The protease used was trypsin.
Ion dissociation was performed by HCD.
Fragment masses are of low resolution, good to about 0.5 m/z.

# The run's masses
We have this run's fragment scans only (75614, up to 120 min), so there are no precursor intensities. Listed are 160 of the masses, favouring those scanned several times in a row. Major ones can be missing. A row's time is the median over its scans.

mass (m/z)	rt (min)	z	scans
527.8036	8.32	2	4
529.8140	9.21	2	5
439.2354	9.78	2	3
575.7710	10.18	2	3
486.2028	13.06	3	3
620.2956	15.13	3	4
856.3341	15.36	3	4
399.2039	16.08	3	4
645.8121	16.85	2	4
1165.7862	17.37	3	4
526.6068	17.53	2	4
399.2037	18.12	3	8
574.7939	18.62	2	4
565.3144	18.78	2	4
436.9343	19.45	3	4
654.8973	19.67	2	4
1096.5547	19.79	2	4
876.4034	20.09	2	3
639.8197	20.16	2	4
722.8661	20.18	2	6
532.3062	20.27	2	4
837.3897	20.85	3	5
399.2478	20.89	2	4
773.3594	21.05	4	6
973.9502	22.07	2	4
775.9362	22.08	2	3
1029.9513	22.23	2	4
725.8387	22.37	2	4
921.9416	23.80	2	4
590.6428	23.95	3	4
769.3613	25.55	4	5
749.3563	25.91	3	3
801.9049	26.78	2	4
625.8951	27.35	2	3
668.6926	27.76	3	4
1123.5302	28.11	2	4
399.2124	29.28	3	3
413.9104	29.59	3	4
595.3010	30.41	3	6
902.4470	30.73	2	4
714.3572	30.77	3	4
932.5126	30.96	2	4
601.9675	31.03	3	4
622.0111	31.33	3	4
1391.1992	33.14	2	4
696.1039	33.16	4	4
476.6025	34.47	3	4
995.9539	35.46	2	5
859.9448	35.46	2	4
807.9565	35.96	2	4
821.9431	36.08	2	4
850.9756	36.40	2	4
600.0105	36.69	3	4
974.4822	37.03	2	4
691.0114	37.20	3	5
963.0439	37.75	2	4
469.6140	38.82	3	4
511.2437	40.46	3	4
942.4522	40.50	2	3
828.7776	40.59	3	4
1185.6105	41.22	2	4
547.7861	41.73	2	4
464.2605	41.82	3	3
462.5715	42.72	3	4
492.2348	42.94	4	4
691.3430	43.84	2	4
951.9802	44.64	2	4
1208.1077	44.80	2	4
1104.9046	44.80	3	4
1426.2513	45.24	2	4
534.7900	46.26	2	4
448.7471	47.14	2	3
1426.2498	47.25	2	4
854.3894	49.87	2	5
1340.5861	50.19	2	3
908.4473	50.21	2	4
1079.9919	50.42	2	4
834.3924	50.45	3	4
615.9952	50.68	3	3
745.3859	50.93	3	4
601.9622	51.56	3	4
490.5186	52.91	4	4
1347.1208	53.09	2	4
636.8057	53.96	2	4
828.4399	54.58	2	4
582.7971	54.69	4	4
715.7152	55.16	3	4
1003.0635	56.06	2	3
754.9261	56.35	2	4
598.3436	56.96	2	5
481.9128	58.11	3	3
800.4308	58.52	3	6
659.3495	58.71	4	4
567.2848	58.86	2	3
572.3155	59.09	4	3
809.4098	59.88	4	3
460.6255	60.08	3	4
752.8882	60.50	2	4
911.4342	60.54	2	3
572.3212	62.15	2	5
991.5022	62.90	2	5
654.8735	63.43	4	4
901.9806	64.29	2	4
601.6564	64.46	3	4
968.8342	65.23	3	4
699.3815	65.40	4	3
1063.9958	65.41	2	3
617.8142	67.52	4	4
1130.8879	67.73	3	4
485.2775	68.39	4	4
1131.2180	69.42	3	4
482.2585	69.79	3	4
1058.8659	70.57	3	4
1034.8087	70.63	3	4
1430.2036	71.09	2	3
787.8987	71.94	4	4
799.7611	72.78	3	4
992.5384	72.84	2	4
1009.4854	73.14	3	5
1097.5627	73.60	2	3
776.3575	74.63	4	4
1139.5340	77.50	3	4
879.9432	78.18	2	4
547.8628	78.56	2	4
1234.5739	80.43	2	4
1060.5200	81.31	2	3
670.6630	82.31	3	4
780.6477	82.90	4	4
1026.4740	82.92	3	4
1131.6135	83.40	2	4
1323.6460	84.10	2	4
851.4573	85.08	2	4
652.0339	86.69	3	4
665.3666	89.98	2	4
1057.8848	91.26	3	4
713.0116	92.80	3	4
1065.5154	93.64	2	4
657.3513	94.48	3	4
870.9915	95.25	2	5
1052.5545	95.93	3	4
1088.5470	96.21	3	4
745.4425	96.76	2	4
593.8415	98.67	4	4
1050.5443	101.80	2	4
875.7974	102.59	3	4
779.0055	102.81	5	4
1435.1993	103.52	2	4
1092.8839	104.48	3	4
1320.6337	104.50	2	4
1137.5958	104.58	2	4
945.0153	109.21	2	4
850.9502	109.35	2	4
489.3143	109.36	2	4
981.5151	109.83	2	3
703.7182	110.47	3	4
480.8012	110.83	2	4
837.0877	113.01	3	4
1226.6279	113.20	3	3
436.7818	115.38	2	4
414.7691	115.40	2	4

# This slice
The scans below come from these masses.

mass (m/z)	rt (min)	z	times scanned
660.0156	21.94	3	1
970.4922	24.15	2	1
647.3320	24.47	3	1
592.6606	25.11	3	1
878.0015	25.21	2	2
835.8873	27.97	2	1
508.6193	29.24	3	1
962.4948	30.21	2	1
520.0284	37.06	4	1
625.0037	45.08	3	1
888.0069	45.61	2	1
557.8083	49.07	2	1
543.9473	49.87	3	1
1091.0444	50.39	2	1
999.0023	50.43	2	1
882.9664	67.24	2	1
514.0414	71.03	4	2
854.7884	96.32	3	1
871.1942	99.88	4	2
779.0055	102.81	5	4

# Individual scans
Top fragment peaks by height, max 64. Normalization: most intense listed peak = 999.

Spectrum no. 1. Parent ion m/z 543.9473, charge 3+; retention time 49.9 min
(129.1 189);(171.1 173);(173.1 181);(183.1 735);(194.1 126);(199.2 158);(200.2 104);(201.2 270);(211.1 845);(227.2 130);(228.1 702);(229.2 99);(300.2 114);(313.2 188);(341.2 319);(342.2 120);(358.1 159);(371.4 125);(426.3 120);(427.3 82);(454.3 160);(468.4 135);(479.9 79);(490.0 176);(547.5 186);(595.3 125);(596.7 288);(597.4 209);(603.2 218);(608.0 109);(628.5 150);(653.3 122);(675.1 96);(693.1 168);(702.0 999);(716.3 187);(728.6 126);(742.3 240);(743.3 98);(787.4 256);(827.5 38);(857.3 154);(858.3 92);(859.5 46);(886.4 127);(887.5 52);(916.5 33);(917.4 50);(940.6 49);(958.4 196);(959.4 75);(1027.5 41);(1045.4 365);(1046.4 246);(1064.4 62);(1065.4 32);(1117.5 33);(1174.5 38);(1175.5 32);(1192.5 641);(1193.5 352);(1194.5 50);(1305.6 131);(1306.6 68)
Hits:
#1 VQPLFSTDFYREK: high, 99%
Marked peaks:
(129.1 189) "y1-H2O";(171.1 173) "?";(173.1 181) "?";(183.1 735) "?";(194.1 126) "?";(199.2 158) "?";(200.2 104) "?";(201.2 270) "?";(211.1 845) "b2-NH3";(227.2 130) "?";(228.1 702) "b2";(229.2 99) "?";(300.2 114) "?";(313.2 188) "?";(341.2 319) "?";(342.2 120) "?";(358.1 159) "?";(371.4 125) "?";(426.3 120) "?";(427.3 82) "?";(454.3 160) "?";(468.4 135) "y11+++";(479.9 79) "y7++";(490.0 176) "?";(547.5 186) "?";(595.3 125) "y4";(596.7 288) "y9++";(597.4 209) "?";(603.2 218) "?";(608.0 109) "?";(628.5 150) "?";(653.3 122) "y10++";(675.1 96) "?";(693.1 168) "?";(702.0 999) "y11++";(716.3 187) "?";(728.6 126) "?";(742.3 240) "y5";(743.3 98) "y5 M+1";(787.4 256) "?";(827.5 38) "?";(857.3 154) "y6";(858.3 92) "y6 M+1";(859.5 46) "?";(886.4 127) "?";(887.5 52) "?";(916.5 33) "?";(917.4 50) "?";(940.6 49) "?";(958.4 196) "y7";(959.4 75) "y7 M+1";(1027.5 41) "y8-H2O";(1045.4 365) "y8";(1046.4 246) "y8 M+1";(1064.4 62) "?";(1065.4 32) "?";(1117.5 33) "?";(1174.5 38) "y9-H2O";(1175.5 32) "?";(1192.5 641) "y9";(1193.5 352) "y9 M+1";(1194.5 50) "?";(1305.6 131) "y10";(1306.6 68) "y10 M+1"

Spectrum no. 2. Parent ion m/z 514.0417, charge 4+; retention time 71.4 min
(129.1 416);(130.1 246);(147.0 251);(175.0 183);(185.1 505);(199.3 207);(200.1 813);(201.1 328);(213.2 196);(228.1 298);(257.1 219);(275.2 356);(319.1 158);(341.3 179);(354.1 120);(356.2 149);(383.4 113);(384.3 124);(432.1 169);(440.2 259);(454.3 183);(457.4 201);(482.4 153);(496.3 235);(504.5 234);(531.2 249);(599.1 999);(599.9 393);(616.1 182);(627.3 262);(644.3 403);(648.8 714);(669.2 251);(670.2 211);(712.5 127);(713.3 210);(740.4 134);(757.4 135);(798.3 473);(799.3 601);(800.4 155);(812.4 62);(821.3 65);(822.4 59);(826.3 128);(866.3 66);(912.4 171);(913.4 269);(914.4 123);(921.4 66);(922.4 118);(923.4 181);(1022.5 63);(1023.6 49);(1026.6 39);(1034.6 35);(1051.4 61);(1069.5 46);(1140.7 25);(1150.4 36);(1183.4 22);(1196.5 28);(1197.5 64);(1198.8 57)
Hits:
#1 LVGFNLLVGGGLSIEHGN(+0.98)KK: fairly high, 95%
Marked peaks:
(129.1 416) "y1-H2O";(130.1 246) "?";(147.0 251) "y1";(175.0 183) "?";(185.1 505) "a2";(199.3 207) "?";(200.1 813) "?";(201.1 328) "?";(213.2 196) "b2";(228.1 298) "?";(257.1 219) "y2-H2O";(275.2 356) "y2";(319.1 158) "?";(341.3 179) "?";(354.1 120) "?";(356.2 149) "?";(383.4 113) "?";(384.3 124) "?";(432.1 169) "?";(440.2 259) "?";(454.3 183) "?";(457.4 201) "y8++ or b9++";(482.4 153) "?";(496.3 235) "?";(504.5 234) "?";(531.2 249) "b5";(599.1 999) "y12++";(599.9 393) "?";(616.1 182) "?";(627.3 262) "b6-NH3";(644.3 403) "b6";(648.8 714) "y13++";(669.2 251) "?";(670.2 211) "?";(712.5 127) "?";(713.3 210) "y6";(740.4 134) "b7-NH3";(757.4 135) "b7";(798.3 473) "?";(799.3 601) "?";(800.4 155) "?";(812.4 62) "?";(821.3 65) "?";(822.4 59) "?";(826.3 128) "y7";(866.3 66) "?";(912.4 171) "?";(913.4 269) "y8";(914.4 123) "y8 M+1";(921.4 66) "y18++";(922.4 118) "?";(923.4 181) "?";(1022.5 63) "?";(1023.6 49) "?";(1026.6 39) "y9";(1034.6 35) "?";(1051.4 61) "?";(1069.5 46) "?";(1140.7 25) "b12";(1150.4 36) "?";(1183.4 22) "?";(1196.5 28) "?";(1197.5 64) "y12";(1198.8 57) "?"

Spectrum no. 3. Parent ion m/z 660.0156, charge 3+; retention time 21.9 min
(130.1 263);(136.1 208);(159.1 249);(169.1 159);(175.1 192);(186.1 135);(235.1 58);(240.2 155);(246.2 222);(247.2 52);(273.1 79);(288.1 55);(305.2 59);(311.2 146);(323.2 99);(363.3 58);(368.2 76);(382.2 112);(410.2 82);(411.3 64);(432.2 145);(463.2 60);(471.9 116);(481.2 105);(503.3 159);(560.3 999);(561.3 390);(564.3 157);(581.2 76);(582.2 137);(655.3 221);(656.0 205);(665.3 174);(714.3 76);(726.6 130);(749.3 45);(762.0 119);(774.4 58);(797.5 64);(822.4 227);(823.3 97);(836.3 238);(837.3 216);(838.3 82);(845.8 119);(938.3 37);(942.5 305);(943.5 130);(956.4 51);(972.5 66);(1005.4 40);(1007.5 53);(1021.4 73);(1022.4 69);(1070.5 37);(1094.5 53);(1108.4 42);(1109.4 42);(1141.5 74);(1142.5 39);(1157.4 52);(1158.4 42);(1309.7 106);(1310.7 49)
Hits:
#1 ESAPAAAAPAAQPALAARSEK: high, 99%
Marked peaks:
(130.1 263) "y1-NH3";(136.1 208) "?";(159.1 249) "?";(169.1 159) "?";(175.1 192) "?";(186.1 135) "?";(235.1 58) "?";(240.2 155) "?";(246.2 222) "?";(247.2 52) "?";(273.1 79) "?";(288.1 55) "b3";(305.2 59) "?";(311.2 146) "?";(323.2 99) "?";(363.3 58) "y3";(368.2 76) "?";(382.2 112) "?";(410.2 82) "b10-H2O++";(411.3 64) "?";(432.2 145) "?";(463.2 60) "?";(471.9 116) "y9++";(481.2 105) "?";(503.3 159) "?";(560.3 999) "?";(561.3 390) "?";(564.3 157) "y18+++";(581.2 76) "?";(582.2 137) "?";(655.3 221) "y13++";(656.0 205) "?";(665.3 174) "?";(714.3 76) "?";(726.6 130) "y15++";(749.3 45) "?";(762.0 119) "y16++";(774.4 58) "y7";(797.5 64) "y17++";(822.4 227) "?";(823.3 97) "?";(836.3 238) "?";(837.3 216) "?";(838.3 82) "?";(845.8 119) "y18++ or y8";(938.3 37) "?";(942.5 305) "y9";(943.5 130) "y9 M+1";(956.4 51) "?";(972.5 66) "?";(1005.4 40) "?";(1007.5 53) "?";(1021.4 73) "?";(1022.4 69) "?";(1070.5 37) "y10";(1094.5 53) "?";(1108.4 42) "?";(1109.4 42) "?";(1141.5 74) "y11";(1142.5 39) "y11 M+1";(1157.4 52) "?";(1158.4 42) "?";(1309.7 106) "y13";(1310.7 49) "y13 M+1"

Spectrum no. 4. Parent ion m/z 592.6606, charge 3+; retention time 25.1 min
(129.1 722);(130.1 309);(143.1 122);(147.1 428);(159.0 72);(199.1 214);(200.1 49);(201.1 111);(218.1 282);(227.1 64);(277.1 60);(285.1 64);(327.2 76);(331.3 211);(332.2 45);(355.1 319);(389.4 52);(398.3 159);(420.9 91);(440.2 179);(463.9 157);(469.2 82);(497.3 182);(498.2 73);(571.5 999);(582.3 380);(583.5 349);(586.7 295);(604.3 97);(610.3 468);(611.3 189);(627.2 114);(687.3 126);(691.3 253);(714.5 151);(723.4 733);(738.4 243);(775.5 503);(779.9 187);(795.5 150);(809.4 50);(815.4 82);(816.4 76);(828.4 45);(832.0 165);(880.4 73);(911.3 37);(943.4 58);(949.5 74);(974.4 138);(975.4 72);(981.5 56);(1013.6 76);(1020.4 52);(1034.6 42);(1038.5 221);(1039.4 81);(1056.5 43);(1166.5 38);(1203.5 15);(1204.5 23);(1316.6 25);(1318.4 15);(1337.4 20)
Hits:
#1 RGLLGIKGTEM(+15.99)SADIAK: high, 99%
Marked peaks:
(129.1 722) "a1";(130.1 309) "?";(143.1 122) "?";(147.1 428) "y1";(159.0 72) "?";(199.1 214) "?";(200.1 49) "?";(201.1 111) "y2-NH3";(218.1 282) "y2";(227.1 64) "?";(277.1 60) "?";(285.1 64) "?";(327.2 76) "b3";(331.3 211) "y3";(332.2 45) "?";(355.1 319) "?";(389.4 52) "?";(398.3 159) "b8++";(420.9 91) "b12+++";(440.2 179) "?";(463.9 157) "?";(469.2 82) "a5";(497.3 182) "b5";(498.2 73) "b5 M+1";(571.5 999) "?";(582.3 380) "a6";(583.5 349) "?";(586.7 295) "?";(604.3 97) "y6";(610.3 468) "b6";(611.3 189) "b6 M+1";(627.2 114) "?";(687.3 126) "?";(691.3 253) "?";(714.5 151) "b14-H2O++";(723.4 733) "b14++";(738.4 243) "b7";(775.5 503) "?";(779.9 187) "b15++";(795.5 150) "b8";(809.4 50) "?";(815.4 82) "b16++";(816.4 76) "?";(828.4 45) "?";(832.0 165) "?";(880.4 73) "y8";(911.3 37) "?";(943.4 58) "?";(949.5 74) "?";(974.4 138) "?";(975.4 72) "?";(981.5 56) "y9";(1013.6 76) "?";(1020.4 52) "y10-H2O";(1034.6 42) "?";(1038.5 221) "y10";(1039.4 81) "y10 M+1";(1056.5 43) "?";(1166.5 38) "y11";(1203.5 15) "?";(1204.5 23) "?";(1316.6 25) "?";(1318.4 15) "?";(1337.4 20) "?"

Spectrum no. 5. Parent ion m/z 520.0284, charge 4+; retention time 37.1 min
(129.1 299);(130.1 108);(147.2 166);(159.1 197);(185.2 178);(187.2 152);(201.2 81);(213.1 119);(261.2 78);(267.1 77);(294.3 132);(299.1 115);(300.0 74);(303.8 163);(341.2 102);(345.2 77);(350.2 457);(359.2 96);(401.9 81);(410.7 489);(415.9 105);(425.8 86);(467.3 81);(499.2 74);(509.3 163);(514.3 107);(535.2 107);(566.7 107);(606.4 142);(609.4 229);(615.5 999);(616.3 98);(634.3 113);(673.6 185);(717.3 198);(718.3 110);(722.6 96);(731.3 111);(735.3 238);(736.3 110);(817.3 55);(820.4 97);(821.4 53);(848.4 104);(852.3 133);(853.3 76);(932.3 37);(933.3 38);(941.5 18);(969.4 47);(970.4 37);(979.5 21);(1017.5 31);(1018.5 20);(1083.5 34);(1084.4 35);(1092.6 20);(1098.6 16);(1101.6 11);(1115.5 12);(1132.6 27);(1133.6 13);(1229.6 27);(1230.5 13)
Hits:
#1 GGRYTVTLPDGTKVEELNK: high, 99%
Marked peaks:
(129.1 299) "y1-H2O";(130.1 108) "?";(147.2 166) "y1";(159.1 197) "?";(185.2 178) "?";(187.2 152) "?";(201.2 81) "?";(213.1 119) "?";(261.2 78) "y2";(267.1 77) "?";(294.3 132) "?";(299.1 115) "?";(300.0 74) "?";(303.8 163) "?";(341.2 102) "?";(345.2 77) "?";(350.2 457) "?";(359.2 96) "?";(401.9 81) "?";(410.7 489) "y11+++";(415.9 105) "?";(425.8 86) "?";(467.3 81) "?";(499.2 74) "?";(509.3 163) "y9++";(514.3 107) "?";(535.2 107) "b5";(566.7 107) "y10++";(606.4 142) "?";(609.4 229) "?";(615.5 999) "y11++";(616.3 98) "?";(634.3 113) "b6";(673.6 185) "?";(717.3 198) "b7-H2O";(718.3 110) "b7-H2O M+1";(722.6 96) "y13++";(731.3 111) "y6";(735.3 238) "b7";(736.3 110) "b7 M+1";(817.3 55) "?";(820.4 97) "a8";(821.4 53) "?";(848.4 104) "b8";(852.3 133) "b16++";(853.3 76) "?";(932.3 37) "?";(933.3 38) "?";(941.5 18) "?";(969.4 47) "?";(970.4 37) "?";(979.5 21) "?";(1017.5 31) "y9";(1018.5 20) "y9 M+1";(1083.5 34) "?";(1084.4 35) "?";(1092.6 20) "?";(1098.6 16) "?";(1101.6 11) "?";(1115.5 12) "?";(1132.6 27) "y10";(1133.6 13) "y10 M+1";(1229.6 27) "y11";(1230.5 13) "y11 M+1"

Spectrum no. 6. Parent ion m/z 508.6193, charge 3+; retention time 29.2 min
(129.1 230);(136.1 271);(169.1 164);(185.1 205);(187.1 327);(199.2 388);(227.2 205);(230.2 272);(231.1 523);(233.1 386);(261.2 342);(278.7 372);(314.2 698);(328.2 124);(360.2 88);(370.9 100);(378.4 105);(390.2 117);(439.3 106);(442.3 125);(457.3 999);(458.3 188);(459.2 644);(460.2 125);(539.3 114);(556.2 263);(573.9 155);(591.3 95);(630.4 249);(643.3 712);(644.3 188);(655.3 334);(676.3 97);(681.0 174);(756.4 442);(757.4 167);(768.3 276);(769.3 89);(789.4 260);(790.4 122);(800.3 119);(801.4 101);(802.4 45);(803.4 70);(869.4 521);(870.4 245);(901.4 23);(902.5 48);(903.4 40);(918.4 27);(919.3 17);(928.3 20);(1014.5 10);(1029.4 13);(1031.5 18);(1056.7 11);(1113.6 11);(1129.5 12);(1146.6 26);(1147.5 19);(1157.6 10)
Hits:
#1 TKN(+0.98)NPVLIGEPGVGK: low, 60%
#2 TKNN(+0.98)PVLIGEPGVGK: very low, 30%
Positional isomers that this scan does not fully resolve.
Marked peaks under the best match:
(129.1 230) "y1-H2O";(136.1 271) "?";(169.1 164) "?";(185.1 205) "?";(187.1 327) "?";(199.2 388) "?";(227.2 205) "?";(230.2 272) "b2";(231.1 523) "?";(233.1 386) "?";(261.2 342) "?";(278.7 372) "b5++";(314.2 698) "?";(328.2 124) "b6++ or b3-NH3";(360.2 88) "y4";(370.9 100) "?";(378.4 105) "?";(390.2 117) "?";(439.3 106) "y5-H2O";(442.3 125) "?";(457.3 999) "y5";(458.3 188) "y5 M+1";(459.2 644) "b4";(460.2 125) "b4 M+1";(539.3 114) "b5-NH3";(556.2 263) "b5";(573.9 155) "b11-H2O++";(591.3 95) "?";(630.4 249) "?";(643.3 712) "y7";(644.3 188) "y7 M+1";(655.3 334) "b6";(676.3 97) "?";(681.0 174) "?";(756.4 442) "y8";(757.4 167) "y8 M+1";(768.3 276) "b7";(769.3 89) "b7 M+1";(789.4 260) "?";(790.4 122) "?";(800.3 119) "?";(801.4 101) "?";(802.4 45) "?";(803.4 70) "?";(869.4 521) "y9";(870.4 245) "y9 M+1";(901.4 23) "?";(902.5 48) "?";(903.4 40) "?";(918.4 27) "?";(919.3 17) "?";(928.3 20) "?";(1014.5 10) "?";(1029.4 13) "?";(1031.5 18) "?";(1056.7 11) "?";(1113.6 11) "?";(1129.5 12) "?";(1146.6 26) "b11-H2O";(1147.5 19) "b11-H2O M+1";(1157.6 10) "?"

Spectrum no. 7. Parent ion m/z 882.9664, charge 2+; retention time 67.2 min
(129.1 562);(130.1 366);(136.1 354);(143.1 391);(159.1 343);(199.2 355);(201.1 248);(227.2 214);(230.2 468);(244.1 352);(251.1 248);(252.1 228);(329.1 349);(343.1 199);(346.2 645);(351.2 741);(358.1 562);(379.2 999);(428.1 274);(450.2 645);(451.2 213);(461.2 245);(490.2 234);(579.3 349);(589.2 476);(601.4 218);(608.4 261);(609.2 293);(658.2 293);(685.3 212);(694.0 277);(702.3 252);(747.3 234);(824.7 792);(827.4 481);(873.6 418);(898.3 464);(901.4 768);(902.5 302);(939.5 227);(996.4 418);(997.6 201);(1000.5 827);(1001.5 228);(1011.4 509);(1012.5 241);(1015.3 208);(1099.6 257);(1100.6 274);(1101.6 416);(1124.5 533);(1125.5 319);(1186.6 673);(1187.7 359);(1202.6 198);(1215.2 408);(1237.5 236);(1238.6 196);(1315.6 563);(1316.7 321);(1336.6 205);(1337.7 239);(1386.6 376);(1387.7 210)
Hits:
#1 (-17.03)-QPAVAESVVAQIKDGNR: high, 99%
Marked peaks:
(129.1 562) "?";(130.1 366) "?";(136.1 354) "?";(143.1 391) "?";(159.1 343) "?";(199.2 355) "?";(201.1 248) "?";(227.2 214) "?";(230.2 468) "?";(244.1 352) "?";(251.1 248) "?";(252.1 228) "?";(329.1 349) "?";(343.1 199) "?";(346.2 645) "y3";(351.2 741) "a4";(358.1 562) "?";(379.2 999) "b4";(428.1 274) "?";(450.2 645) "b5";(451.2 213) "?";(461.2 245) "y4";(490.2 234) "?";(579.3 349) "b6";(589.2 476) "y5";(601.4 218) "?";(608.4 261) "?";(609.2 293) "?";(658.2 293) "y12++";(685.3 212) "y6-NH3";(694.0 277) "y13++";(702.3 252) "y6";(747.3 234) "b8-H2O";(824.7 792) "?";(827.4 481) "y16++";(873.6 418) "precursor-H2O++";(898.3 464) "?";(901.4 768) "y8";(902.5 302) "y8 M+1";(939.5 227) "?";(996.4 418) "?";(997.6 201) "?";(1000.5 827) "y9";(1001.5 228) "y9 M+1";(1011.4 509) "?";(1012.5 241) "?";(1015.3 208) "?";(1099.6 257) "y10";(1100.6 274) "?";(1101.6 416) "?";(1124.5 533) "?";(1125.5 319) "?";(1186.6 673) "y11";(1187.7 359) "y11 M+1";(1202.6 198) "?";(1215.2 408) "?";(1237.5 236) "?";(1238.6 196) "?";(1315.6 563) "y12";(1316.7 321) "y12 M+1";(1336.6 205) "?";(1337.7 239) "?";(1386.6 376) "y13";(1387.7 210) "y13 M+1"

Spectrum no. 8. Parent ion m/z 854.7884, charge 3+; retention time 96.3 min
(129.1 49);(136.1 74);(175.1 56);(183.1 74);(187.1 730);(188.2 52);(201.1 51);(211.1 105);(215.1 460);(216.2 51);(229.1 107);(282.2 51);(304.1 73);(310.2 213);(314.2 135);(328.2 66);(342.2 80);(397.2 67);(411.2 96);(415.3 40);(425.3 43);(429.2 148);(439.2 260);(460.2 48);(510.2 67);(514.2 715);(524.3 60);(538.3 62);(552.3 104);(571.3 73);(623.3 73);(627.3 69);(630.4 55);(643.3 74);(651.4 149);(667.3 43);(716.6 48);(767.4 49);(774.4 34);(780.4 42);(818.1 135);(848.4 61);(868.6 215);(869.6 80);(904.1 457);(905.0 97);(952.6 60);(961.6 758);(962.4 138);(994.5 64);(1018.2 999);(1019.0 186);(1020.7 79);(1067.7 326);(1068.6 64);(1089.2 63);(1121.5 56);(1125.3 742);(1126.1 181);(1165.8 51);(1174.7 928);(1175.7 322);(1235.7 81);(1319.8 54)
Hits: no confident match

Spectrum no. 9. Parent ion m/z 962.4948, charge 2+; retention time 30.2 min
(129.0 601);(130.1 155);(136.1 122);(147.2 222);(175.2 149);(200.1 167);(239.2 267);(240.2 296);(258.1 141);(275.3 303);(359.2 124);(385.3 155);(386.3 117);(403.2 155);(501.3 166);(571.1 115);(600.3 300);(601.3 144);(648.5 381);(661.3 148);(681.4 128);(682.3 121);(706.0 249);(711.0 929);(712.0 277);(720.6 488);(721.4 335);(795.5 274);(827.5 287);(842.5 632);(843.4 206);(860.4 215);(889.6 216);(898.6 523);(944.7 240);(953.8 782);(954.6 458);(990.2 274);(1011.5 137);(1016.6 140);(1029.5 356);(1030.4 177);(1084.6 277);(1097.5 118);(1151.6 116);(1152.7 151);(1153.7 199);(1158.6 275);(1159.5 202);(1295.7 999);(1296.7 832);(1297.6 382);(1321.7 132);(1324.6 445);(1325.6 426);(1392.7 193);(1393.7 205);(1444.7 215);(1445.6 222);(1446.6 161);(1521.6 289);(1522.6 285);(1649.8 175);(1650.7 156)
Hits:
#1 AMRELLLSDEYAEQKK: high, 99%
Marked peaks:
(129.0 601) "y1-H2O";(130.1 155) "?";(136.1 122) "immonium Y";(147.2 222) "y1";(175.2 149) "a2";(200.1 167) "?";(239.2 267) "?";(240.2 296) "?";(258.1 141) "y2-NH3";(275.3 303) "y2";(359.2 124) "b3";(385.3 155) "y3-H2O";(386.3 117) "?";(403.2 155) "y3";(501.3 166) "?";(571.1 115) "?";(600.3 300) "?";(601.3 144) "b5";(648.5 381) "?";(661.3 148) "b11++";(681.4 128) "?";(682.3 121) "?";(706.0 249) "?";(711.0 929) "?";(712.0 277) "?";(720.6 488) "?";(721.4 335) "?";(795.5 274) "?";(827.5 287) "b7";(842.5 632) "?";(843.4 206) "?";(860.4 215) "?";(889.6 216) "b15++";(898.6 523) "?";(944.7 240) "?";(953.8 782) "precursor-H2O++";(954.6 458) "?";(990.2 274) "?";(1011.5 137) "b9-H2O";(1016.6 140) "?";(1029.5 356) "b9";(1030.4 177) "b9 M+1";(1084.6 277) "?";(1097.5 118) "y9";(1151.6 116) "?";(1152.7 151) "?";(1153.7 199) "?";(1158.6 275) "b10";(1159.5 202) "b10 M+1";(1295.7 999) "?";(1296.7 832) "?";(1297.6 382) "?";(1321.7 132) "b11";(1324.6 445) "?";(1325.6 426) "?";(1392.7 193) "b12";(1393.7 205) "b12 M+1";(1444.7 215) "?";(1445.6 222) "?";(1446.6 161) "?";(1521.6 289) "b13";(1522.6 285) "b13 M+1";(1649.8 175) "b14";(1650.7 156) "b14 M+1"

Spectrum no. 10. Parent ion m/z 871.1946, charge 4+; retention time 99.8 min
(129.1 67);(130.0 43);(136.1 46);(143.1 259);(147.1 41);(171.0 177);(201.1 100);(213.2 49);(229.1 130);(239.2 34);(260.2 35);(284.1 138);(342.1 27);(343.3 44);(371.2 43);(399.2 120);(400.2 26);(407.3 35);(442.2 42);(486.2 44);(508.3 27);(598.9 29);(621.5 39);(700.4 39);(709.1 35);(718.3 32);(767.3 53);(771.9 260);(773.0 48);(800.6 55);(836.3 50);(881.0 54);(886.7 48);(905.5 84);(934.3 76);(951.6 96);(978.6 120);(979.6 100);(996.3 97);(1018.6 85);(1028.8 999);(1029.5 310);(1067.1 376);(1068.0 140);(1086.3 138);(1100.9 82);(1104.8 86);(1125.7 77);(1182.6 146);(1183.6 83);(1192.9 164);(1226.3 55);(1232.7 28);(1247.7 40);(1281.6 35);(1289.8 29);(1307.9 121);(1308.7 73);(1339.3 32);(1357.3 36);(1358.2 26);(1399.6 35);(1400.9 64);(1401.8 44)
Hits:
#1 GLIDPGESVYEAANRELKEEVGFGANDLTFLK: high, 99%
Marked peaks:
(129.1 67) "y1-H2O";(130.0 43) "?";(136.1 46) "immonium Y";(143.1 259) "a2";(147.1 41) "y1";(171.0 177) "b2";(201.1 100) "?";(213.2 49) "?";(229.1 130) "?";(239.2 34) "?";(260.2 35) "y2";(284.1 138) "b3";(342.1 27) "?";(343.3 44) "?";(371.2 43) "a4";(399.2 120) "b4";(400.2 26) "b4 M+1";(407.3 35) "y3";(442.2 42) "?";(486.2 44) "?";(508.3 27) "y4";(598.9 29) "?";(621.5 39) "y5";(700.4 39) "?";(709.1 35) "?";(718.3 32) "y6-H2O";(767.3 53) "?";(771.9 260) "?";(773.0 48) "?";(800.6 55) "?";(836.3 50) "?";(881.0 54) "?";(886.7 48) "?";(905.5 84) "y24+++";(934.3 76) "?";(951.6 96) "?";(978.6 120) "y9";(979.6 100) "?";(996.3 97) "y27+++";(1018.6 85) "?";(1028.8 999) "y28+++";(1029.5 310) "?";(1067.1 376) "y29+++";(1068.0 140) "?";(1086.3 138) "?";(1100.9 82) "b20++";(1104.8 86) "y30+++";(1125.7 77) "y10";(1182.6 146) "y11";(1183.6 83) "y11 M+1";(1192.9 164) "?";(1226.3 55) "y22++";(1232.7 28) "?";(1247.7 40) "?";(1281.6 35) "y12";(1289.8 29) "?";(1307.9 121) "y23++ or b25-H2O++";(1308.7 73) "?";(1339.3 32) "?";(1357.3 36) "y24++";(1358.2 26) "?";(1399.6 35) "b14-NH3";(1400.9 64) "y25++";(1401.8 44) "?"

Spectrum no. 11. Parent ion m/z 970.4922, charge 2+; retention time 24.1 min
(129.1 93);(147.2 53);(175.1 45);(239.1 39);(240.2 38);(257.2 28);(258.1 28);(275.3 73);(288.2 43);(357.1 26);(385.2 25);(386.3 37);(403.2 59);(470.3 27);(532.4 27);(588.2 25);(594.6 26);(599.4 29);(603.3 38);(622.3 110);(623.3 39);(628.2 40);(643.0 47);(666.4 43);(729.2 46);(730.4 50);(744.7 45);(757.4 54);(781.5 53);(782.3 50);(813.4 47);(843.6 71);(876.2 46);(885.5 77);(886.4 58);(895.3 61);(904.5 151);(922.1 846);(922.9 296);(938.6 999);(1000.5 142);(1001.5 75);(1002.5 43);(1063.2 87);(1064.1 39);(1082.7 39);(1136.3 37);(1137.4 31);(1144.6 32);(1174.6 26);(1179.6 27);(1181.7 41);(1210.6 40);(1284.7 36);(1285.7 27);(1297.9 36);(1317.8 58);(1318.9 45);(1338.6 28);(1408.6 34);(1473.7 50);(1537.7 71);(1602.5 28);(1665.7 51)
Against scan 9, the neutral mass is about 15.99 Da heavier. Shared peaks include scan 9's y1, y2 and y3. Shifted by that mass: that scan's b7 to 843.6, b10 to 1174.6, b12 to 1408.6, b13 to 1537.7, b14 to 1665.7.
Hits:
#1 AM(+15.99)RELLLSDEYAEQKK: fairly high, 90%
Marked peaks:
(129.1 93) "y1-H2O";(147.2 53) "y1";(175.1 45) "?";(239.1 39) "?";(240.2 38) "?";(257.2 28) "y2-H2O";(258.1 28) "?";(275.3 73) "y2";(288.2 43) "?";(357.1 26) "b3-H2O";(385.2 25) "y3-H2O";(386.3 37) "y3-NH3";(403.2 59) "y3";(470.3 27) "?";(532.4 27) "y4";(588.2 25) "?";(594.6 26) "?";(599.4 29) "b5-H2O";(603.3 38) "y5";(622.3 110) "?";(623.3 39) "?";(628.2 40) "?";(643.0 47) "?";(666.4 43) "?";(729.2 46) "?";(730.4 50) "b6";(744.7 45) "?";(757.4 54) "?";(781.5 53) "?";(782.3 50) "?";(813.4 47) "?";(843.6 71) "b7";(876.2 46) "?";(885.5 77) "?";(886.4 58) "?";(895.3 61) "y7";(904.5 151) "?";(922.1 846) "?";(922.9 296) "?";(938.6 999) "?";(1000.5 142) "?";(1001.5 75) "?";(1002.5 43) "?";(1063.2 87) "?";(1064.1 39) "?";(1082.7 39) "?";(1136.3 37) "?";(1137.4 31) "?";(1144.6 32) "?";(1174.6 26) "b10";(1179.6 27) "?";(1181.7 41) "?";(1210.6 40) "y10";(1284.7 36) "?";(1285.7 27) "?";(1297.9 36) "?";(1317.8 58) "?";(1318.9 45) "?";(1338.6 28) "?";(1408.6 34) "b12";(1473.7 50) "?";(1537.7 71) "b13";(1602.5 28) "?";(1665.7 51) "b14"

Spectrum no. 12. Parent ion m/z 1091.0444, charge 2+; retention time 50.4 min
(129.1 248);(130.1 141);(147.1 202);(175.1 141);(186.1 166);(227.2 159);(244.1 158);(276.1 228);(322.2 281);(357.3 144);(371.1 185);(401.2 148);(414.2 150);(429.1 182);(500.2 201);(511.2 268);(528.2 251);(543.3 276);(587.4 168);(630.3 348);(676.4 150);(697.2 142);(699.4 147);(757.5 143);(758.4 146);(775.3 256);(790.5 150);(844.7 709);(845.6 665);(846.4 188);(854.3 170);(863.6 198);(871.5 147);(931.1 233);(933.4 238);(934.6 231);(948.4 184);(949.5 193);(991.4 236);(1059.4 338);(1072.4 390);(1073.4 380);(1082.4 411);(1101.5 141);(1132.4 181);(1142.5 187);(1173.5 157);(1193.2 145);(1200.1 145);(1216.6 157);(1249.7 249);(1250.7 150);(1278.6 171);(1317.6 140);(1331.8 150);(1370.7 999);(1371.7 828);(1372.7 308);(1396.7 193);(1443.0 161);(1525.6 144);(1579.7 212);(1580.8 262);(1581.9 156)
Hits:
#1 NAENVKEFLQSYQSPEVAK: high, 98%
Marked peaks:
(129.1 248) "y1-H2O";(130.1 141) "?";(147.1 202) "y1";(175.1 141) "?";(186.1 166) "b2";(227.2 159) "?";(244.1 158) "?";(276.1 228) "?";(322.2 281) "?";(357.3 144) "?";(371.1 185) "?";(401.2 148) "a4";(414.2 150) "?";(429.1 182) "b4";(500.2 201) "a5";(511.2 268) "b5-NH3";(528.2 251) "b5";(543.3 276) "y5";(587.4 168) "b10++";(630.3 348) "y6";(676.4 150) "?";(697.2 142) "?";(699.4 147) "?";(757.5 143) "?";(758.4 146) "y7";(775.3 256) "?";(790.5 150) "?";(844.7 709) "?";(845.6 665) "?";(846.4 188) "?";(854.3 170) "?";(863.6 198) "?";(871.5 147) "?";(931.1 233) "?";(933.4 238) "?";(934.6 231) "?";(948.4 184) "?";(949.5 193) "?";(991.4 236) "y9-NH3";(1059.4 338) "?";(1072.4 390) "?";(1073.4 380) "?";(1082.4 411) "precursor-H2O++";(1101.5 141) "?";(1132.4 181) "?";(1142.5 187) "?";(1173.5 157) "b10";(1193.2 145) "?";(1200.1 145) "?";(1216.6 157) "?";(1249.7 249) "y11";(1250.7 150) "y11 M+1";(1278.6 171) "?";(1317.6 140) "?";(1331.8 150) "?";(1370.7 999) "?";(1371.7 828) "?";(1372.7 308) "?";(1396.7 193) "y12";(1443.0 161) "?";(1525.6 144) "y13";(1579.7 212) "?";(1580.8 262) "?";(1581.9 156) "?"

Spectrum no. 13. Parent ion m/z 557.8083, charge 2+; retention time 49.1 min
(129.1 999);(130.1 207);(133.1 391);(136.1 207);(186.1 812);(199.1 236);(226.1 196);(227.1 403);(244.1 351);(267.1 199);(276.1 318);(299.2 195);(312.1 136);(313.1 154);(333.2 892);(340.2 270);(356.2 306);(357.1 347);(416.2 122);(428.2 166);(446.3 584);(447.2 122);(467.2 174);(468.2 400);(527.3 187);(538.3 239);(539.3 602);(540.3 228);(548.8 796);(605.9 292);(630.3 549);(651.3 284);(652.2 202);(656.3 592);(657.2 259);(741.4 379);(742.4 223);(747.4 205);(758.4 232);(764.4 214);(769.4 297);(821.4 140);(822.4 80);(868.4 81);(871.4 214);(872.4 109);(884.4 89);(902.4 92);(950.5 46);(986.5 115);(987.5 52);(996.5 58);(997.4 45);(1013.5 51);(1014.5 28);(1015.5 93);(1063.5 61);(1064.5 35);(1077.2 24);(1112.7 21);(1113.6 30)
Hits:
#1 QDLQALLGKE: high, 99%
Marked peaks:
(129.1 999) "?";(130.1 207) "?";(133.1 391) "?";(136.1 207) "?";(186.1 812) "?";(199.1 236) "?";(226.1 196) "b2-H2O";(227.1 403) "?";(244.1 351) "b2";(267.1 199) "?";(276.1 318) "y2";(299.2 195) "?";(312.1 136) "?";(313.1 154) "?";(333.2 892) "y3";(340.2 270) "b3-NH3";(356.2 306) "?";(357.1 347) "b3";(416.2 122) "?";(428.2 166) "?";(446.3 584) "y4";(447.2 122) "y4 M+1";(467.2 174) "b4-H2O";(468.2 400) "b4-NH3";(527.3 187) "?";(538.3 239) "b5-H2O";(539.3 602) "b5-NH3";(540.3 228) "b5-NH3 M+1";(548.8 796) "precursor-H2O++";(605.9 292) "?";(630.3 549) "y6";(651.3 284) "b6-H2O";(652.2 202) "?";(656.3 592) "?";(657.2 259) "?";(741.4 379) "y7-NH3";(742.4 223) "y7-NH3 M+1";(747.4 205) "?";(758.4 232) "y7";(764.4 214) "b7-H2O";(769.4 297) "?";(821.4 140) "b8-H2O";(822.4 80) "?";(868.4 81) "?";(871.4 214) "y8";(872.4 109) "y8 M+1";(884.4 89) "?";(902.4 92) "?";(950.5 46) "b9-NH3";(986.5 115) "y9";(987.5 52) "y9 M+1";(996.5 58) "?";(997.4 45) "?";(1013.5 51) "?";(1014.5 28) "?";(1015.5 93) "?";(1063.5 61) "?";(1064.5 35) "?";(1077.2 24) "?";(1112.7 21) "?";(1113.6 30) "?"

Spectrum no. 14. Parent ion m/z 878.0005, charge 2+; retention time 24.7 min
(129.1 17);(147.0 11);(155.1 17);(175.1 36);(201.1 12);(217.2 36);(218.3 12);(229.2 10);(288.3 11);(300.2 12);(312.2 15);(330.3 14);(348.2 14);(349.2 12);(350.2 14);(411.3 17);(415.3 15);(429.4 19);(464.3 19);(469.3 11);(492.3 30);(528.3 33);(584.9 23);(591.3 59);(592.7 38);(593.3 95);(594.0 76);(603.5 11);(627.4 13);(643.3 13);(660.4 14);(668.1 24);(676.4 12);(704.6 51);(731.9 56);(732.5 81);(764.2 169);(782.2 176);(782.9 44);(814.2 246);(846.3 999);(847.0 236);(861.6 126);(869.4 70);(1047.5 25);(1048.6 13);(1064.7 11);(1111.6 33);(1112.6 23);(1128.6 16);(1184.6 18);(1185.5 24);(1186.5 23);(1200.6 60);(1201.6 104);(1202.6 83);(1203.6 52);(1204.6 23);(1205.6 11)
Hits:
#1 LDTVVVPTNRPM(+15.99)IRK: fairly high, 90%
Marked peaks:
(129.1 17) "?";(147.0 11) "?";(155.1 17) "?";(175.1 36) "?";(201.1 12) "?";(217.2 36) "?";(218.3 12) "?";(229.2 10) "?";(288.3 11) "?";(300.2 12) "?";(312.2 15) "?";(330.3 14) "?";(348.2 14) "?";(349.2 12) "?";(350.2 14) "?";(411.3 17) "?";(415.3 15) "?";(429.4 19) "?";(464.3 19) "?";(469.3 11) "?";(492.3 30) "?";(528.3 33) "b5";(584.9 23) "?";(591.3 59) "?";(592.7 38) "?";(593.3 95) "?";(594.0 76) "?";(603.5 11) "?";(627.4 13) "?";(643.3 13) "?";(660.4 14) "?";(668.1 24) "?";(676.4 12) "?";(704.6 51) "y12-H2O++";(731.9 56) "?";(732.5 81) "?";(764.2 169) "y13++";(782.2 176) "?";(782.9 44) "?";(814.2 246) "?";(846.3 999) "?";(847.0 236) "?";(861.6 126) "?";(869.4 70) "?";(1047.5 25) "?";(1048.6 13) "?";(1064.7 11) "?";(1111.6 33) "y9-NH3";(1112.6 23) "y9-NH3 M+1";(1128.6 16) "?";(1184.6 18) "?";(1185.5 24) "?";(1186.5 23) "?";(1200.6 60) "?";(1201.6 104) "?";(1202.6 83) "?";(1203.6 52) "?";(1204.6 23) "?";(1205.6 11) "?"

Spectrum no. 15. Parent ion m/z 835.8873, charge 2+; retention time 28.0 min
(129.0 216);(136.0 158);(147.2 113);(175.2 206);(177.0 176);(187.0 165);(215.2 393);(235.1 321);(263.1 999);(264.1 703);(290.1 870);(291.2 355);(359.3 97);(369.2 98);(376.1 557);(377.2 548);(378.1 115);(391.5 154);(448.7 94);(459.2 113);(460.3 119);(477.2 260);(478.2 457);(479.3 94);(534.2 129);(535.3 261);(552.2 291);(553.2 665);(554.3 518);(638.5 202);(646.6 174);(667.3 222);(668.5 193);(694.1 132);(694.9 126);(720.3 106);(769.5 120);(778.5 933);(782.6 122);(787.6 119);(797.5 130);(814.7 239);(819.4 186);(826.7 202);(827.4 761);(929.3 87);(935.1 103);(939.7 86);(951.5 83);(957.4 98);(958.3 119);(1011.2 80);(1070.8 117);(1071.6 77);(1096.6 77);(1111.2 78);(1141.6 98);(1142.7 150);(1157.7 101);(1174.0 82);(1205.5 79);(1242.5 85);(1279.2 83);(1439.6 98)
Hits:
#1 DVSFDRSGFQYHGR: high, 99%
Marked peaks:
(129.0 216) "?";(136.0 158) "immonium Y";(147.2 113) "?";(175.2 206) "y1";(177.0 176) "?";(187.0 165) "a2";(215.2 393) "b2";(235.1 321) "?";(263.1 999) "?";(264.1 703) "?";(290.1 870) "?";(291.2 355) "?";(359.3 97) "?";(369.2 98) "y3";(376.1 557) "?";(377.2 548) "?";(378.1 115) "?";(391.5 154) "?";(448.7 94) "?";(459.2 113) "?";(460.3 119) "?";(477.2 260) "?";(478.2 457) "?";(479.3 94) "?";(534.2 129) "?";(535.3 261) "?";(552.2 291) "?";(553.2 665) "?";(554.3 518) "?";(638.5 202) "?";(646.6 174) "?";(667.3 222) "?";(668.5 193) "?";(694.1 132) "?";(694.9 126) "?";(720.3 106) "b6";(769.5 120) "?";(778.5 933) "y13++";(782.6 122) "?";(787.6 119) "?";(797.5 130) "?";(814.7 239) "?";(819.4 186) "?";(826.7 202) "precursor-H2O++";(827.4 761) "?";(929.3 87) "?";(935.1 103) "?";(939.7 86) "?";(951.5 83) "y8";(957.4 98) "?";(958.3 119) "?";(1011.2 80) "?";(1070.8 117) "?";(1071.6 77) "?";(1096.6 77) "?";(1111.2 78) "?";(1141.6 98) "?";(1142.7 150) "?";(1157.7 101) "?";(1174.0 82) "?";(1205.5 79) "y10-NH3";(1242.5 85) "?";(1279.2 83) "?";(1439.6 98) "b12"

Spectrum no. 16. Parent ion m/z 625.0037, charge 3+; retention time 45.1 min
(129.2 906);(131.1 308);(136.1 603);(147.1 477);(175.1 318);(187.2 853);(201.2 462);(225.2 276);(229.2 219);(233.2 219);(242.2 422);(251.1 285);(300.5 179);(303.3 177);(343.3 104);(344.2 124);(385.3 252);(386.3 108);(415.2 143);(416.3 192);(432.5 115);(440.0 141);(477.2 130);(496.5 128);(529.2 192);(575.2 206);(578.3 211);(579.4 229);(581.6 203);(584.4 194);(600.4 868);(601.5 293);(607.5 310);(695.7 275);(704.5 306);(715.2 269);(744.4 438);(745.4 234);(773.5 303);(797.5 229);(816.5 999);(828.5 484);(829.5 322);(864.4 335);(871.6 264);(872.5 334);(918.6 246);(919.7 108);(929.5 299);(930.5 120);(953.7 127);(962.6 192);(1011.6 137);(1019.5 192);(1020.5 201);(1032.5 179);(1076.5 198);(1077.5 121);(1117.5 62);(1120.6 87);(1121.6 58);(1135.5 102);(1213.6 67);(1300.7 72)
Hits:
#1 LQTMVSHFTIDPSRIK: high, 99%
Marked peaks:
(129.2 906) "y1-H2O";(131.1 308) "?";(136.1 603) "?";(147.1 477) "y1";(175.1 318) "?";(187.2 853) "?";(201.2 462) "?";(225.2 276) "b2-NH3";(229.2 219) "?";(233.2 219) "?";(242.2 422) "b2 or y2-H2O";(251.1 285) "?";(300.5 179) "?";(303.3 177) "?";(343.3 104) "b3";(344.2 124) "?";(385.3 252) "?";(386.3 108) "?";(415.2 143) "?";(416.3 192) "y3";(432.5 115) "?";(440.0 141) "?";(477.2 130) "?";(496.5 128) "?";(529.2 192) "?";(575.2 206) "?";(578.3 211) "?";(579.4 229) "?";(581.6 203) "?";(584.4 194) "?";(600.4 868) "y5";(601.5 293) "y5 M+1";(607.5 310) "y10++";(695.7 275) "?";(704.5 306) "?";(715.2 269) "?";(744.4 438) "?";(745.4 234) "?";(773.5 303) "?";(797.5 229) "b7";(816.5 999) "y14++";(828.5 484) "y7";(829.5 322) "y7 M+1";(864.4 335) "b15++";(871.6 264) "y15-H2O++";(872.5 334) "?";(918.6 246) "?";(919.7 108) "?";(929.5 299) "y8";(930.5 120) "y8 M+1";(953.7 127) "?";(962.6 192) "?";(1011.6 137) "?";(1019.5 192) "?";(1020.5 201) "?";(1032.5 179) "?";(1076.5 198) "y9";(1077.5 121) "y9 M+1";(1117.5 62) "?";(1120.6 87) "?";(1121.6 58) "?";(1135.5 102) "?";(1213.6 67) "y10";(1300.7 72) "y11"

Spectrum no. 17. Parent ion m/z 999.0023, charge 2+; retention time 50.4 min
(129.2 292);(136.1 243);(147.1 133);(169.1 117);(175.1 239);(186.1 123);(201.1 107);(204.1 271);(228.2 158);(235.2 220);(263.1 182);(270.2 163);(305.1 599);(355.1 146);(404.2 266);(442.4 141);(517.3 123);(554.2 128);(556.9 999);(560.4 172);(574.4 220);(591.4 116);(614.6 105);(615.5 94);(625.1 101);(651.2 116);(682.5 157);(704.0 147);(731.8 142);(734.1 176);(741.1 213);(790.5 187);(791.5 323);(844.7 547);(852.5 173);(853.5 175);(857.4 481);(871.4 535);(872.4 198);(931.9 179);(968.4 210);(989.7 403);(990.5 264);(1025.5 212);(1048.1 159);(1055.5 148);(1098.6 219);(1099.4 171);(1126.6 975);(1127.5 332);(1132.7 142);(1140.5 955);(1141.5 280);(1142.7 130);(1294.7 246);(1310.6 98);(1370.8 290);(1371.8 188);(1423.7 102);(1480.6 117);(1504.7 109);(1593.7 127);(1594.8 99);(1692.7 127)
Hits:
#1 AGVTFRYTEN(+0.98)GPEGLVTGK: high, 99%
Marked peaks:
(129.2 292) "b2";(136.1 243) "immonium Y";(147.1 133) "y1";(169.1 117) "?";(175.1 239) "?";(186.1 123) "y2-H2O";(201.1 107) "?";(204.1 271) "y2";(228.2 158) "b3";(235.2 220) "?";(263.1 182) "?";(270.2 163) "?";(305.1 599) "y3";(355.1 146) "?";(404.2 266) "y4";(442.4 141) "?";(517.3 123) "y5";(554.2 128) "?";(556.9 999) "?";(560.4 172) "?";(574.4 220) "y6";(591.4 116) "?";(614.6 105) "?";(615.5 94) "?";(625.1 101) "?";(651.2 116) "?";(682.5 157) "?";(704.0 147) "?";(731.8 142) "?";(734.1 176) "?";(741.1 213) "?";(790.5 187) "?";(791.5 323) "?";(844.7 547) "?";(852.5 173) "?";(853.5 175) "?";(857.4 481) "y9";(871.4 535) "?";(872.4 198) "?";(931.9 179) "?";(968.4 210) "?";(989.7 403) "precursor-H2O++";(990.5 264) "?";(1025.5 212) "b9";(1048.1 159) "?";(1055.5 148) "?";(1098.6 219) "?";(1099.4 171) "?";(1126.6 975) "?";(1127.5 332) "?";(1132.7 142) "?";(1140.5 955) "b10";(1141.5 280) "b10 M+1";(1142.7 130) "?";(1294.7 246) "b12";(1310.6 98) "?";(1370.8 290) "?";(1371.8 188) "?";(1423.7 102) "b13";(1480.6 117) "b14";(1504.7 109) "y14-NH3";(1593.7 127) "b15";(1594.8 99) "b15 M+1";(1692.7 127) "b16"

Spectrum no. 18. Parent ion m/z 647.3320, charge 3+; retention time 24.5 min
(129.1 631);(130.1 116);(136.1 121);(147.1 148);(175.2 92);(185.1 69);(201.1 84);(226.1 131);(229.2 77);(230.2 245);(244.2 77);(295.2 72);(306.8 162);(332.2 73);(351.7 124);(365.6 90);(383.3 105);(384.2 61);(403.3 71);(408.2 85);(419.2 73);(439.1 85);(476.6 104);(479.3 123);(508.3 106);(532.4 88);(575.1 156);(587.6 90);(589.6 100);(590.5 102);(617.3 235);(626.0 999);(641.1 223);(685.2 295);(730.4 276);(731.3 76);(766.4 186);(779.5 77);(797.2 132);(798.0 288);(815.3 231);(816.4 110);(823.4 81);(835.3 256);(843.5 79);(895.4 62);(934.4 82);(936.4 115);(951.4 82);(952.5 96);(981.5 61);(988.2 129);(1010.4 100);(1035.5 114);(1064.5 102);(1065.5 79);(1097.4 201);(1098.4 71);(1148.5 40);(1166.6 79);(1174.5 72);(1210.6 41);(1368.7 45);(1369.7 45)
Same neutral mass as scan 11, at another charge and at about the same time. Recurring here: that scan's b6, b7, b10, y1, y3, y7 and y10.
Hits:
#1 AM(+15.99)RELLLSDEYAEQKK: high, 99%
Marked peaks:
(129.1 631) "y1-H2O";(130.1 116) "?";(136.1 121) "immonium Y";(147.1 148) "y1";(175.2 92) "?";(185.1 69) "?";(201.1 84) "b2-H2O";(226.1 131) "?";(229.2 77) "?";(230.2 245) "?";(244.2 77) "?";(295.2 72) "?";(306.8 162) "?";(332.2 73) "?";(351.7 124) "?";(365.6 90) "b6++";(383.3 105) "?";(384.2 61) "?";(403.3 71) "y3";(408.2 85) "?";(419.2 73) "?";(439.1 85) "?";(476.6 104) "?";(479.3 123) "?";(508.3 106) "?";(532.4 88) "?";(575.1 156) "?";(587.6 90) "b10++";(589.6 100) "?";(590.5 102) "?";(617.3 235) "b5";(626.0 999) "?";(641.1 223) "?";(685.2 295) "?";(730.4 276) "b6";(731.3 76) "b6 M+1";(766.4 186) "y6";(779.5 77) "?";(797.2 132) "?";(798.0 288) "?";(815.3 231) "?";(816.4 110) "?";(823.4 81) "?";(835.3 256) "?";(843.5 79) "b7";(895.4 62) "y7";(934.4 82) "?";(936.4 115) "?";(951.4 82) "?";(952.5 96) "?";(981.5 61) "?";(988.2 129) "?";(1010.4 100) "y8";(1035.5 114) "?";(1064.5 102) "?";(1065.5 79) "?";(1097.4 201) "y9";(1098.4 71) "y9 M+1";(1148.5 40) "?";(1166.6 79) "?";(1174.5 72) "b10";(1210.6 41) "y10";(1368.7 45) "?";(1369.7 45) "?"

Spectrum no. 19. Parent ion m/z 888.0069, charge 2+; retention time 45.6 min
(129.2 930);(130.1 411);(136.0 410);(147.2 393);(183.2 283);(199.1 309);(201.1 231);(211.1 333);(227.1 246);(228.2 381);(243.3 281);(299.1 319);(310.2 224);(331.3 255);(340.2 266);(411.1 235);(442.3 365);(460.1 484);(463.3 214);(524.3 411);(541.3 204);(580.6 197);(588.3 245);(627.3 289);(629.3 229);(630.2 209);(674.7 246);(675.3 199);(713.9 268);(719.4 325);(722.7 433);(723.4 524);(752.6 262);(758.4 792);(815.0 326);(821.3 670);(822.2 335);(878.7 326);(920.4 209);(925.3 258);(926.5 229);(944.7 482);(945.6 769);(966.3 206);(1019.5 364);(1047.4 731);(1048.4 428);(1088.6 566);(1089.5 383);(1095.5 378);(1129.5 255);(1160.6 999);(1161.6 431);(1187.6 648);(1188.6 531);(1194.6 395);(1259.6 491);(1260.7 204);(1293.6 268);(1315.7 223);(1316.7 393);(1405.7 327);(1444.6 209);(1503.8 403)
Hits:
#1 ILREDVQAYVKEAIK: high, 99%
Marked peaks:
(129.2 930) "y1-H2O";(130.1 411) "?";(136.0 410) "immonium Y";(147.2 393) "y1";(183.2 283) "?";(199.1 309) "a2";(201.1 231) "?";(211.1 333) "?";(227.1 246) "b2";(228.2 381) "?";(243.3 281) "?";(299.1 319) "?";(310.2 224) "?";(331.3 255) "y3";(340.2 266) "?";(411.1 235) "?";(442.3 365) "?";(460.1 484) "y4";(463.3 214) "b8++";(524.3 411) "?";(541.3 204) "?";(580.6 197) "?";(588.3 245) "y5";(627.3 289) "b5";(629.3 229) "?";(630.2 209) "?";(674.7 246) "?";(675.3 199) "?";(713.9 268) "?";(719.4 325) "?";(722.7 433) "?";(723.4 524) "?";(752.6 262) "?";(758.4 792) "b13++";(815.0 326) "b14++";(821.3 670) "?";(822.2 335) "?";(878.7 326) "precursor-H2O++";(920.4 209) "?";(925.3 258) "b8";(926.5 229) "?";(944.7 482) "?";(945.6 769) "?";(966.3 206) "?";(1019.5 364) "?";(1047.4 731) "?";(1048.4 428) "?";(1088.6 566) "b9";(1089.5 383) "b9 M+1";(1095.5 378) "?";(1129.5 255) "?";(1160.6 999) "?";(1161.6 431) "?";(1187.6 648) "b10";(1188.6 531) "b10 M+1";(1194.6 395) "?";(1259.6 491) "?";(1260.7 204) "?";(1293.6 268) "?";(1315.7 223) "b11";(1316.7 393) "?";(1405.7 327) "?";(1444.6 209) "b12";(1503.8 403) "?"

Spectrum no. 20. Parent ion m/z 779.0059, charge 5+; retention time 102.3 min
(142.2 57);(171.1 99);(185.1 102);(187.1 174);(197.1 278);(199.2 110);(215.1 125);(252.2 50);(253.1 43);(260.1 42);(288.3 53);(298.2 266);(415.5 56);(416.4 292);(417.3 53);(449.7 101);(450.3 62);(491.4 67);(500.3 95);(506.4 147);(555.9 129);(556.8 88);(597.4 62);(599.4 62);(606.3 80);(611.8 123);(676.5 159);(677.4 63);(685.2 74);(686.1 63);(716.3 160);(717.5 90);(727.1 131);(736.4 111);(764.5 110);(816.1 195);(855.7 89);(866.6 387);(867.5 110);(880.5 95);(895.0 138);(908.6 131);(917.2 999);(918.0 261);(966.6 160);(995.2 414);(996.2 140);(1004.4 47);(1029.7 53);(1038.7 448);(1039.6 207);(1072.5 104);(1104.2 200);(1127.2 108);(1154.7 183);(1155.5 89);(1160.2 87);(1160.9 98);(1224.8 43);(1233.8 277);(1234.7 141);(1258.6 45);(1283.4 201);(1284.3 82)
Hits:
#1 LTTPTYGDLNHLVSATMSGVTTSLRFP(+15.99)GQLNADLRK: very low, 30%
#2 none of these: medium, 70%
Marked peaks:
(142.2 57) "?";(171.1 99) "?";(185.1 102) "?";(187.1 174) "a2";(197.1 278) "b2-H2O";(199.2 110) "?";(215.1 125) "b2";(252.2 50) "?";(253.1 43) "?";(260.1 42) "?";(288.3 53) "a3";(298.2 266) "b3-H2O";(415.5 56) "y7++";(416.4 292) "y3";(417.3 53) "y3 M+1";(449.7 101) "?";(450.3 62) "?";(491.4 67) "?";(500.3 95) "?";(506.4 147) "?";(555.9 129) "?";(556.8 88) "?";(597.4 62) "?";(599.4 62) "?";(606.3 80) "?";(611.8 123) "?";(676.5 159) "?";(677.4 63) "?";(685.2 74) "?";(686.1 63) "?";(716.3 160) "y6 or b7-H2O";(717.5 90) "?";(727.1 131) "?";(736.4 111) "?";(764.5 110) "?";(816.1 195) "y14++";(855.7 89) "?";(866.6 387) "y15++";(867.5 110) "?";(880.5 95) "?";(895.0 138) "?";(908.6 131) "b17++";(917.2 999) "y16++";(918.0 261) "?";(966.6 160) "y17++";(995.2 414) "y18++";(996.2 140) "?";(1004.4 47) "?";(1029.7 53) "y19-H2O++";(1038.7 448) "y19++";(1039.6 207) "?";(1072.5 104) "?";(1104.2 200) "y20++";(1127.2 108) "?";(1154.7 183) "y21++";(1155.5 89) "?";(1160.2 87) "?";(1160.9 98) "?";(1224.8 43) "y23-H2O++";(1233.8 277) "y23++";(1234.7 141) "?";(1258.6 45) "?";(1283.4 201) "y24++";(1284.3 82) "?"

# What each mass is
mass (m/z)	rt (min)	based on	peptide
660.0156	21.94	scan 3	ESAPAAAAPAAQPALAARSEK
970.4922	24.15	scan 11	AM(+15.99)RELLLSDEYAEQKK
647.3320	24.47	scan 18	AM(+15.99)RELLLSDEYAEQKK
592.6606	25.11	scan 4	RGLLGIKGTEM(+15.99)SADIAK
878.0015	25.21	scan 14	LDTVVVPTNRPM(+15.99)IRK
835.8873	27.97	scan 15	DVSFDRSGFQYHGR
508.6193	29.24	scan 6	TKN(+0.98)NPVLIGEPGVGK (site uncertain)
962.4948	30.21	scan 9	AMRELLLSDEYAEQKK
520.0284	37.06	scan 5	GGRYTVTLPDGTKVEELNK
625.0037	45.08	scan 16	LQTMVSHFTIDPSRIK
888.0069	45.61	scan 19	ILREDVQAYVKEAIK
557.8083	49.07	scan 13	QDLQALLGKE
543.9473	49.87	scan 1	VQPLFSTDFYREK
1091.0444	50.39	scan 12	NAENVKEFLQSYQSPEVAK
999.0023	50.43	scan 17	AGVTFRYTEN(+0.98)GPEGLVTGK
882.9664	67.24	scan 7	(-17.03)-QPAVAESVVAQIKDGNR
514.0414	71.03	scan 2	LVGFNLLVGGGLSIEHGN(+0.98)KK
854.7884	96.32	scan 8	unknown
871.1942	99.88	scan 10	GLIDPGESVYEAANRELKEEVGFGANDLTFLK
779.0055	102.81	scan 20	LTTPTYGDLNHLVSATMSGVTTSLRFP(+15.99)GQLNADLRK (only a guess)